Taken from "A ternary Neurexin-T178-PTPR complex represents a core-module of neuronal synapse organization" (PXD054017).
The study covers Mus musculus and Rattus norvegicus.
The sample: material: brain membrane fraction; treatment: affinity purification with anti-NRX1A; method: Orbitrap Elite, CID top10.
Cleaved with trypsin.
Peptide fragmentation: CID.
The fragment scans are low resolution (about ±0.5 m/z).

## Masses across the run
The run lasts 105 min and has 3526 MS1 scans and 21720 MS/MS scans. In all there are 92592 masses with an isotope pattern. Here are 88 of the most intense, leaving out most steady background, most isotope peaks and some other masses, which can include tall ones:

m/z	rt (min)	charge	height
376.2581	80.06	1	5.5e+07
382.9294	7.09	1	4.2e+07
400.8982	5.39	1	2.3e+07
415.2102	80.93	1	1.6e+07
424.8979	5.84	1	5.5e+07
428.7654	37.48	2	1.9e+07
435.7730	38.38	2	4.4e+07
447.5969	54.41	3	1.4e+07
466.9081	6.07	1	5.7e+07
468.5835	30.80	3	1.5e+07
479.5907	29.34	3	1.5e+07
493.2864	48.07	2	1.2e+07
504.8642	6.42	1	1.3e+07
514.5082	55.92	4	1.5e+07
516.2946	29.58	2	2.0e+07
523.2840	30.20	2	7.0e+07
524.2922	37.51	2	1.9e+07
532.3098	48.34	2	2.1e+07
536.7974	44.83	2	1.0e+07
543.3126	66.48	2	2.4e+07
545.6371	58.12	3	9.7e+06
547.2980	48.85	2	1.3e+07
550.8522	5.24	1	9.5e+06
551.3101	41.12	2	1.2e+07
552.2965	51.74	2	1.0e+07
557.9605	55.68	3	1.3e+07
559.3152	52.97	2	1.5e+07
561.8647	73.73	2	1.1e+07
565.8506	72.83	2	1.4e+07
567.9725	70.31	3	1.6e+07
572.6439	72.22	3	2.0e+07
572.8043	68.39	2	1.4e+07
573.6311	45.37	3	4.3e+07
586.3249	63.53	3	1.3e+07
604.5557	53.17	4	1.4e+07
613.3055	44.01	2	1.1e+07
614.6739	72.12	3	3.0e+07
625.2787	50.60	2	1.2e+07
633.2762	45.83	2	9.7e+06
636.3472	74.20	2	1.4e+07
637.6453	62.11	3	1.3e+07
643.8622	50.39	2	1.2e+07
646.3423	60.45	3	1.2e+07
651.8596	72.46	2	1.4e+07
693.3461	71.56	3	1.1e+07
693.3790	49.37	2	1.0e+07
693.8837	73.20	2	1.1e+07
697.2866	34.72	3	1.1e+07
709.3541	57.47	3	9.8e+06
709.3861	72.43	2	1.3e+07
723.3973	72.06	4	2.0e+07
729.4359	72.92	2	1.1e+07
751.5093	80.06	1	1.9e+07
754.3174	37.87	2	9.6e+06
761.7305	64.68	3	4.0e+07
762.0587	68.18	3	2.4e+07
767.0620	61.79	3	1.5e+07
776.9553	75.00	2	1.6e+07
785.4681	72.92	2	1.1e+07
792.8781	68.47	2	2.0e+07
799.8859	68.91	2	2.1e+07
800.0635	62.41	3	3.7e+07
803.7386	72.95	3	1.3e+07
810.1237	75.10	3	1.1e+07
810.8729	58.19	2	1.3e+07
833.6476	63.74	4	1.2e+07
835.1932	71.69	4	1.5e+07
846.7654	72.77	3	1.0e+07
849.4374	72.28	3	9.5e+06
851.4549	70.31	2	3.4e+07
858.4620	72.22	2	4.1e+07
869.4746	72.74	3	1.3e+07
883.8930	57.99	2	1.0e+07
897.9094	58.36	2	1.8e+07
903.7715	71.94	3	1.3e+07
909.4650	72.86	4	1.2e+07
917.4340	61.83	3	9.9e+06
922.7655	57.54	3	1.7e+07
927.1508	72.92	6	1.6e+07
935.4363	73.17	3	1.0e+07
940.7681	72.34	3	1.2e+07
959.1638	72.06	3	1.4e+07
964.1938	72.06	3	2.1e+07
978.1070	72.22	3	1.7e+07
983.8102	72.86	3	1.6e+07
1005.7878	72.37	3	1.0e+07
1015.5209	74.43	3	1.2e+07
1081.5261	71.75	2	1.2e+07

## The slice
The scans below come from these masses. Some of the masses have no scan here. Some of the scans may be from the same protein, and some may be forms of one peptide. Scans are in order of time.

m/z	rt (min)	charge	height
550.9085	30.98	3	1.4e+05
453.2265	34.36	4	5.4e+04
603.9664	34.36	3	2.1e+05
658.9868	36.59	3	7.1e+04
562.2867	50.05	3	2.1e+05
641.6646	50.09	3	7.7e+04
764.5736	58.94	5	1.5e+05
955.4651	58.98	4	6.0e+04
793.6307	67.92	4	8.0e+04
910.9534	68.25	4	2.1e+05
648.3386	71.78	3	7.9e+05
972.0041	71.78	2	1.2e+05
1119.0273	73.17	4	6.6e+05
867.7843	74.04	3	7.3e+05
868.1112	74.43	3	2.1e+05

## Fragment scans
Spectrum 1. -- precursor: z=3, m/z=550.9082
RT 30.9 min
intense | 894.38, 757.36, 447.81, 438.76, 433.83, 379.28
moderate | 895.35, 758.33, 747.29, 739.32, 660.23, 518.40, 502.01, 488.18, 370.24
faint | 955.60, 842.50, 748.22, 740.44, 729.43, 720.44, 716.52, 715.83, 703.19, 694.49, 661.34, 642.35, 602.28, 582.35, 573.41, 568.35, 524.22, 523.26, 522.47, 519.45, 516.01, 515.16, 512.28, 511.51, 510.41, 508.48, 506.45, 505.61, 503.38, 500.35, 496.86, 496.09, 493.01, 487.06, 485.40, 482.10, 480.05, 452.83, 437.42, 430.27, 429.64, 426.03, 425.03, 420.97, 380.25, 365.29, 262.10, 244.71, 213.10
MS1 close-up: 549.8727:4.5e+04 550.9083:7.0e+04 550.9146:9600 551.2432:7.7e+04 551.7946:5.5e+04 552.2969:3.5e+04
Peak labels:
262.10 y2 +SR
488.18 y4 +PE
660.23 y6 +DG
757.36 y7 +P
379.28 y7(2+)
452.83 y8(2+) +F
747.29 b8
894.38 b9 +F
447.81 b9(2+)
438.76 b9-H2O(2+)
661.34 y6 M+1
748.22 b8 M+1
758.33 y7 M+1
895.35 b9 M+1
Putative IDs: {"TYHSSGGGFPDGPESR": "90%"}
Protein: Splicing regulator ARVCF (Arvcf, P98203)

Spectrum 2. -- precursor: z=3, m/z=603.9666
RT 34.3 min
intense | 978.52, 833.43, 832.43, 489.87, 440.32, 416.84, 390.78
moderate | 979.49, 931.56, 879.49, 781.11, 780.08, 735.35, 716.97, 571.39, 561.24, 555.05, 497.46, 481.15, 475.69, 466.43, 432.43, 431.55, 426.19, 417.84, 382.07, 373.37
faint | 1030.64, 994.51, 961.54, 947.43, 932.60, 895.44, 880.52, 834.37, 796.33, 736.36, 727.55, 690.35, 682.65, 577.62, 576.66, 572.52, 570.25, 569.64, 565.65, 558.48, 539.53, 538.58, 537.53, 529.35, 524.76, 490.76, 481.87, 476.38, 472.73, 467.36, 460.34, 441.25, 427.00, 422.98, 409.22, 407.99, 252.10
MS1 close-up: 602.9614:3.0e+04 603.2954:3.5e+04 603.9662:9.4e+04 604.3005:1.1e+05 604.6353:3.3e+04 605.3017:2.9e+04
Peak labels:
460.34 y4
735.35 y6 +FQ
416.84 y7(2+) +P
931.56 y8 +V
466.43 y8(2+)
1030.64 y9 +V
780.08 y13(2+)
252.10 b2 +NH
390.78 b6(2+)
879.49 b7 +V
440.32 b7(2+)
978.52 b8 +V
489.87 b8(2+)
571.39 y5-NH3
431.55 b7-H2O(2+) or b7-NH3(2+)
481.15 b8-H2O(2+) or b8-NH3(2+)
832.43 y7 or b14(2+)
572.52 y5-NH3 M+1
736.36 y6 M+1
880.52 b7 M+1
932.60 y8 M+1
979.49 b8 M+1
Putative IDs: {"NHREQDVVPFQESPK": "99%"}
Protein: SH3 and multiple ankyrin repeat domains protein 1 (Shank1, D3YZU1)

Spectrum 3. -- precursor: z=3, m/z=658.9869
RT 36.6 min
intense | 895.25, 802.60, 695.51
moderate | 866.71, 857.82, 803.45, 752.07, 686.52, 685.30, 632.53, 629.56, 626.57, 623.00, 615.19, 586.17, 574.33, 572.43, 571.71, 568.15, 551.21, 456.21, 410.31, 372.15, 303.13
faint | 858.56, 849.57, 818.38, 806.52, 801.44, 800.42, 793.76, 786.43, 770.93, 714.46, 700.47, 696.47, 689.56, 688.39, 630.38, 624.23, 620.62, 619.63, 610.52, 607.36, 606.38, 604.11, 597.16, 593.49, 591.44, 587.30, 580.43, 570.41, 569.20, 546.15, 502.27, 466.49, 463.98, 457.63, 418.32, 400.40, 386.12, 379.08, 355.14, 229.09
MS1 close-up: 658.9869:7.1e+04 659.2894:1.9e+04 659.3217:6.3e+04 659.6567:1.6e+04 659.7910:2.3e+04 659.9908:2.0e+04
Peak labels:
303.13 y2 +KR
700.47 y6
695.51 y13(2+)
752.07 y14(2+) +L
802.60 y15(2+) +T
866.71 y16(2+) +Q
895.25 y17(2+) +G
372.15 b3 +WGQ
586.17 b5 +TL
587.30 b5 M+1
Putative IDs: {"WGQTLPTTSSTDEGNPKR": "99%"}
Protein: Spectrin beta chain (Sptbn4, Q8VIE5)

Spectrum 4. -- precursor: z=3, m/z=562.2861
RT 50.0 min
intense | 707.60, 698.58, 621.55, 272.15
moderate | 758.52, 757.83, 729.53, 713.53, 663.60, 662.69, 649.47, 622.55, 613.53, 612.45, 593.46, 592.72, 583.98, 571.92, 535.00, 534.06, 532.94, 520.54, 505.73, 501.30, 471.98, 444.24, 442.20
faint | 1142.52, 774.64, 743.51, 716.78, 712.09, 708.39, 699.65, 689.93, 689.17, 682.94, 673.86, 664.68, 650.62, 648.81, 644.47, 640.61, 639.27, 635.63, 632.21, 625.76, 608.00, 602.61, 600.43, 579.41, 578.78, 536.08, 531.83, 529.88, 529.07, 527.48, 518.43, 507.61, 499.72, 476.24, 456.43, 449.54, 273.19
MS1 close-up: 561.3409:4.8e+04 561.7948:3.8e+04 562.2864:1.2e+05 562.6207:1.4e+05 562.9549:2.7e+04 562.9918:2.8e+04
Peak labels:
444.24 y4
501.30 y5 +G
600.43 y6 +V
471.98 y13(3+)
757.83 y14(2+) +T
505.73 y14(3+)
592.72 b11(2+)
621.55 b12(2+) +G
583.98 b11-H2O(2+)
612.45 b12-H2O(2+)
272.15 y2 or b3
698.58 b14-H2O(2+) or y13-H2O(2+)
707.60 y13(2+) or b14(2+)
Putative IDs: {"GLTPLFHTAM(+15.99)VGGDPR": "99%"}
Protein: SH3 and multiple ankyrin repeat domains protein 1 (Shank1, D3YZU1)

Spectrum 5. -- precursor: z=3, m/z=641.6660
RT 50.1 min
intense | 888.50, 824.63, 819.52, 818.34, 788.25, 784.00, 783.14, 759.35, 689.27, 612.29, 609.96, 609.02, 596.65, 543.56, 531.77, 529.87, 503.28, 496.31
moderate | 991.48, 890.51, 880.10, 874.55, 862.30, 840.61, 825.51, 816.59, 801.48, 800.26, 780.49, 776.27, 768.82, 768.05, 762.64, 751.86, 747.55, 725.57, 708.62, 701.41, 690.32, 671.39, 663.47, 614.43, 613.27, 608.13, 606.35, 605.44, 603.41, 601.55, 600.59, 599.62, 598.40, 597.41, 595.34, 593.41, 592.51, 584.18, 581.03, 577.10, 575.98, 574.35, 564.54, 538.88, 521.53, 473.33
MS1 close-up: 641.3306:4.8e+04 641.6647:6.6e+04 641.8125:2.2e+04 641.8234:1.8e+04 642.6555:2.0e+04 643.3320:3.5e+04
Peak labels:
473.33 y4
574.35 y5 +T
689.27 y6 +D
818.34 y7 +E
503.28 b4
776.27 b6 +C(+57.02)I
890.51 b7 +N
991.48 b8 +T
496.31 b8(2+)
725.57 b12(2+)
874.55 b15(2+) +QAV
824.63 b14(2+) or y14-H2O(2+)
690.32 y6 M+1
819.52 y7 M+1
Putative IDs: {"KQFVC(+57.02)INTLEDTQAVR isolated at M+1": "99%"}
Protein: WD repeat-containing protein 47 (Wdr47, Q8CGF6)

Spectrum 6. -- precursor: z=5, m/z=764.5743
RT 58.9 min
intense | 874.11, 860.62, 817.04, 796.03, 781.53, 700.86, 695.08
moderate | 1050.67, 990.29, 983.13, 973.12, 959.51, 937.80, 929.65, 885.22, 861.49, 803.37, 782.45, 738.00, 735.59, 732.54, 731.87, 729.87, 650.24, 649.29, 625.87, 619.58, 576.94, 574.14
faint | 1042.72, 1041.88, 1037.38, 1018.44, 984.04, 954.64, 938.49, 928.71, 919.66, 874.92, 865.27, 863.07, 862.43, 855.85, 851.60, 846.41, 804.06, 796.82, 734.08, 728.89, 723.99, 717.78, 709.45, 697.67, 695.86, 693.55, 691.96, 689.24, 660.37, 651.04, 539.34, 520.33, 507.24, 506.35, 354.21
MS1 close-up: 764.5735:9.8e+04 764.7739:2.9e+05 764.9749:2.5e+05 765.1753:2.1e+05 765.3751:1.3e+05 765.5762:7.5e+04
Peak labels:
1018.44 y8
781.53 y14(2+)
817.04 y15(2+) +A
874.11 y16(2+) +N
1050.67 y20(2+)
700.86 y20(3+)
660.37 b6
650.24 b11(2+)
731.87 b12(2+) +Y
796.03 b14(2+) +GA
860.62 b15(2+) +E
973.12 b18(2+) +PGA
729.87 b20(3+) +QN
738.00 y13(2+) or y21-H2O(3+)
937.80 b17(2+) or y17(2+)
Putative IDs: {"GHSQHLEHLLFYGAEPGAQNASGNTALHIC(+57.02)ALYNK": "90%"}
Protein: SH3 and multiple ankyrin repeat domains protein 1 (Shank1, D3YZU1)

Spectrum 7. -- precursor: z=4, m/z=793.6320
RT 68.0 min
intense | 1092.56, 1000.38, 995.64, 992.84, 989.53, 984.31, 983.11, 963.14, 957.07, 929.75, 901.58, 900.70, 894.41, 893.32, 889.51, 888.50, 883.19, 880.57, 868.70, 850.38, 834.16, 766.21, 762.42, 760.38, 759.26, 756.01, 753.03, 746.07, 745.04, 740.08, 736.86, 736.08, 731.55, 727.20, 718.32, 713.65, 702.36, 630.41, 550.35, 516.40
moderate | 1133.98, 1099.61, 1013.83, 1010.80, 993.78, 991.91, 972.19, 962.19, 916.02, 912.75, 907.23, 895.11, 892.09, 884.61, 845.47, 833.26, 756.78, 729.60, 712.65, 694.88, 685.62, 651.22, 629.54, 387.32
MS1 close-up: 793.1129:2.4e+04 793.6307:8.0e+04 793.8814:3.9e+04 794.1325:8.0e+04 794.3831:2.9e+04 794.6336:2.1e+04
Peak labels:
387.32 y3 +VIR
516.40 y4 +E
702.36 y6 +SV
759.26 y7 +G
888.50 y8 +E
989.53 y9 +T
893.32 y17(2+)
745.04 b14(2+)
900.70 b17(2+) +PLT
957.07 b18(2+) +L
992.84 b19(2+) +A
760.38 y7 M+1
889.51 y8 M+1
Putative IDs: {"GLDPNYHDSDSGETPLTLAAQTEGSVEVIR": "99%"}
Protein: SH3 and multiple ankyrin repeat domains protein 1 (Shank1, D3YZU1)

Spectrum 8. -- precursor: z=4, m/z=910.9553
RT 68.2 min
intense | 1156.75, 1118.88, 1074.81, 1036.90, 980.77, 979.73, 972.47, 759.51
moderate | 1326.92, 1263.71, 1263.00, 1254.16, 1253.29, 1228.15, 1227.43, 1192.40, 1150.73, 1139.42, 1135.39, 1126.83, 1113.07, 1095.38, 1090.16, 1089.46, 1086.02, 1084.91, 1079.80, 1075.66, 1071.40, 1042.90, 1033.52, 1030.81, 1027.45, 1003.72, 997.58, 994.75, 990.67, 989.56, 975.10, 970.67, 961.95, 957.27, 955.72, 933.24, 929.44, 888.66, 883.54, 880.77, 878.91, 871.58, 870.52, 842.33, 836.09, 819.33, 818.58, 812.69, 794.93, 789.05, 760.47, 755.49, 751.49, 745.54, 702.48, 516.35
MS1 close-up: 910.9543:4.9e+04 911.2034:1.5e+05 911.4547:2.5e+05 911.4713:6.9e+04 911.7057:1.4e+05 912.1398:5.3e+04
Relative to scan 7, this peptide measures about 469.29 Da heavier. The peaks in common include scan 7's y4, y6, y7, y8 and y9. Moved by the same mass, divided by the ion's charge: that scan's b14(2+) to 979.73 (b18(2+) here), b17(2+) to 1135.39 (b21(2+) here), b19(2+) to 1227.43 (b23(2+) here).
Peak labels:
516.35 y4
702.48 y6 +SV
759.51 y7 +G
888.66 y8 +E
989.56 y9 +T
755.49 b7
836.09 b15(2+)
979.73 b18(2+) +GET
1084.91 b20(2+) +PL
1135.39 b21(2+) +T
794.93 b22(3+) +L
1227.43 b23(2+) +A
1263.00 b24(2+) +A
1326.92 b25(2+) +Q
1118.88 b32(3+)
870.52 y8-H2O
871.58 y8-NH3
972.47 y9-NH3
970.67 b18-H2O(2+)
760.47 y7 M+1
990.67 y9 M+1
Putative IDs: {"LLDKGLDPNYHDSDSGETPLTLAAQTEGSVEVIR": "90%"}
Protein: SH3 and multiple ankyrin repeat domains protein 1 (Shank1, D3YZU1)

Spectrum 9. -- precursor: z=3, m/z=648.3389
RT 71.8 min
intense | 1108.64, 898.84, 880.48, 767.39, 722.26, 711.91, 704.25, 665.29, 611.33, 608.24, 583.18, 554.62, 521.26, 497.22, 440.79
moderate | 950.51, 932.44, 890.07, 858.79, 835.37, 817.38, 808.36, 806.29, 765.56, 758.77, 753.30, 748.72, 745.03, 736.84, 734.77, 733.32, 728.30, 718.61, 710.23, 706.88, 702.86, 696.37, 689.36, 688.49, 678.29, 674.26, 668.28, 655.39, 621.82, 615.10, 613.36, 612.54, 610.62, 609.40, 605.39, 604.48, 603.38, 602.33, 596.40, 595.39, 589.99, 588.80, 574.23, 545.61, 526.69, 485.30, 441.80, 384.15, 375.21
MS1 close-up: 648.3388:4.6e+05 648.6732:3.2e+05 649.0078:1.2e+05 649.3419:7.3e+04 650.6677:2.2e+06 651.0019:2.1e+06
Peak labels:
521.26 y4
608.24 y5 +S
665.29 y6 +G
722.26 y7 +G
835.37 y8 +L
950.51 y9 +D
588.80 y11(2+) +LL
595.39 b5
696.37 b6 +T
767.39 b7 +A
384.15 b7(2+)
880.48 b8 +L
440.79 b8(2+)
497.22 b9(2+) +L
1108.64 b10 +D
554.62 b10(2+)
611.33 b11(2+) +L
711.91 b14(2+) +GGS
898.84 b17(2+) +PNY
932.44 y9-H2O
678.29 b6-H2O
602.33 b11-H2O(2+)
702.86 b14-H2O(2+)
808.36 b16-H2O(2+)
890.07 b17-H2O(2+)
668.28 b13(2+) or a6
817.38 b16(2+) or y8-H2O
609.40 y5 M+1
Putative IDs: {"HC(+57.02)LALTALLDLGGSPNYK": "99%"}
Protein: SH3 and multiple ankyrin repeat domains protein 1 (Shank1, D3YZU1)

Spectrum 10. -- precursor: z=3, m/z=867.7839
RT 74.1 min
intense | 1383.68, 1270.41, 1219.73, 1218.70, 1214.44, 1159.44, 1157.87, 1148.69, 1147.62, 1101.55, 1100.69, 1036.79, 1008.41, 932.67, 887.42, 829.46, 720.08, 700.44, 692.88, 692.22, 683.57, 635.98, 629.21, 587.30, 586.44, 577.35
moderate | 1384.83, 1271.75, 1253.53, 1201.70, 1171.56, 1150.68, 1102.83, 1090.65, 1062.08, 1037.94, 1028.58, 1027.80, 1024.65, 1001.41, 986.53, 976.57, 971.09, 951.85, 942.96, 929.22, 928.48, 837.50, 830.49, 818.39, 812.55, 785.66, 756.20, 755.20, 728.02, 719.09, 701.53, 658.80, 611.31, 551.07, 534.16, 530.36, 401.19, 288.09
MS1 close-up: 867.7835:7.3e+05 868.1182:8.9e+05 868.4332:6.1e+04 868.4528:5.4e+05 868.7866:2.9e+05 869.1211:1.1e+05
Peak labels:
288.09 y2 +IR
401.19 y3 +L
530.36 y4 +E
587.30 y5 +G
700.44 y6 +L
829.46 y7 +E
976.57 y8 +F
1090.65 y9 +N
1147.62 y10 +G
1218.70 y11 +A
629.21 b6
1001.41 b9 +PFQ
1171.56 b11 +VA
586.44 b11(2+)
635.98 b12(2+) +V
1383.68 b13 +I
692.22 b13(2+)
728.02 b14(2+) +A
887.42 b17(2+) +GNF
1008.41 b19(2+) +EL
1036.79 b20(2+) +G
1157.87 b22(2+) +EL
1214.44 b23(2+) +I
611.31 b6-H2O
719.09 b14-H2O(2+)
701.53 y6 M+1
830.49 y7 M+1
1148.69 y10 M+1
1384.83 b13 M+1
Putative IDs: {"NNNGQTPFQVAVIAGNFELGELIR": "99%"}
Protein: SH3 and multiple ankyrin repeat domains protein 1 (Shank1, D3YZU1)

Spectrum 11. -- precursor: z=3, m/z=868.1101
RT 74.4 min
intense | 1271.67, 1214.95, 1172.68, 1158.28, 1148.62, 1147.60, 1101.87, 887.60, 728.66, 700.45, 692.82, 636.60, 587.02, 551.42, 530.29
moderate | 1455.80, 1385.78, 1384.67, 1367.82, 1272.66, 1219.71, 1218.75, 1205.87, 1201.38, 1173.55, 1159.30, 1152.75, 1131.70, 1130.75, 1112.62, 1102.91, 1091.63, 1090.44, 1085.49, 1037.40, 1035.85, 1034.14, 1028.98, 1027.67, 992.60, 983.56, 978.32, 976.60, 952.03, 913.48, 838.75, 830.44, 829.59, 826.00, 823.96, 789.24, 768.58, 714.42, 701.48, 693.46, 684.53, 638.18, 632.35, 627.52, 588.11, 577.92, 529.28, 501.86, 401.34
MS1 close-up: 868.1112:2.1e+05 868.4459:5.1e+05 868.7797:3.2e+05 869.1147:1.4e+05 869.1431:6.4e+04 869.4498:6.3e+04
Compared with scan 10, the neutral mass is about 0.98 Da heavier. Shared peaks include scan 10's b22(2+), y4, y6, y7, y8, y9, y10 and y11.
Peak labels:
530.29 y4
700.45 y6 +LG
829.59 y7 +E
976.60 y8 +F
1090.44 y9 +N
1147.60 y10 +G
1218.75 y11 +A
529.28 b5
551.42 b10(2+)
1172.68 b11 +A
1271.67 b12 +V
636.60 b12(2+)
1384.67 b13 +I
692.82 b13(2+)
1455.80 b14 +A
728.66 b14(2+)
887.60 b17(2+) +GNF
952.03 b18(2+) +E
1158.28 b22(2+)
1214.95 b23(2+) +I
978.32 y18-H2O(2+)
627.52 b12-H2O(2+)
1367.82 b13-NH3
1205.87 b23-H2O(2+)
401.34 y3 or b4
587.02 b11(2+) or y5
1037.40 b20(2+) or y19(2+)
1101.87 y20(2+) or b21(2+)
701.48 y6 M+1
830.44 y7 M+1
1148.62 y10 M+1
1173.55 b11 M+1
1219.71 y11 M+1
1272.66 b12 M+1
1385.78 b13 M+1
Putative IDs: {"NNN(+0.98)GQTPFQVAVIAGNFELGELIR": "70%", "NN(+0.98)NGQTPFQVAVIAGNFELGELIR": "15%", "N(+0.98)NNGQTPFQVAVIAGNFELGELIR": "5%"}
Protein: SH3 and multiple ankyrin repeat domains protein 1 (Shank1, D3YZU1)

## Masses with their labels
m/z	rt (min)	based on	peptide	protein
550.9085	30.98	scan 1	TYHSSGGGFPDGPESR	Arvcf
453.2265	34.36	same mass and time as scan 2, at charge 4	NHREQDVVPFQESPK	Shank1
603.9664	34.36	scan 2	NHREQDVVPFQESPK	Shank1
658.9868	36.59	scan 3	WGQTLPTTSSTDEGNPKR	Sptbn4
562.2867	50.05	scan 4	GLTPLFHTAM(+15.99)VGGDPR	Shank1
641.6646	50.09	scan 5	KQFVC(+57.02)INTLEDTQAVR isolated at M+1	Wdr47
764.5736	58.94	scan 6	GHSQHLEHLLFYGAEPGAQNASGNTALHIC(+57.02)ALYNK	Shank1
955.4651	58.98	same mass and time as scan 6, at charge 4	GHSQHLEHLLFYGAEPGAQNASGNTALHIC(+57.02)ALYNK	Shank1
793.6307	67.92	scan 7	GLDPNYHDSDSGETPLTLAAQTEGSVEVIR	Shank1
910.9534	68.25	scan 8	LLDKGLDPNYHDSDSGETPLTLAAQTEGSVEVIR	Shank1
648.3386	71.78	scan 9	HC(+57.02)LALTALLDLGGSPNYK	Shank1
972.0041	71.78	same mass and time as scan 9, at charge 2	HC(+57.02)LALTALLDLGGSPNYK	Shank1
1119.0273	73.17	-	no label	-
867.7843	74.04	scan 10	NNNGQTPFQVAVIAGNFELGELIR	Shank1
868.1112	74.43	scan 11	NNN(+0.98)GQTPFQVAVIAGNFELGELIR (site uncertain)	Shank1

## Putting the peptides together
- Scans 2, 4, 6, 7, 8, 9, 10 and 11: 7 peptides of SH3 and multiple ankyrin repeat domains protein 1 (Shank1, D3YZU1). These scans cover residues 198-231, 259-276, 280-295, 325-359 and 377-415 of its 2167 residues.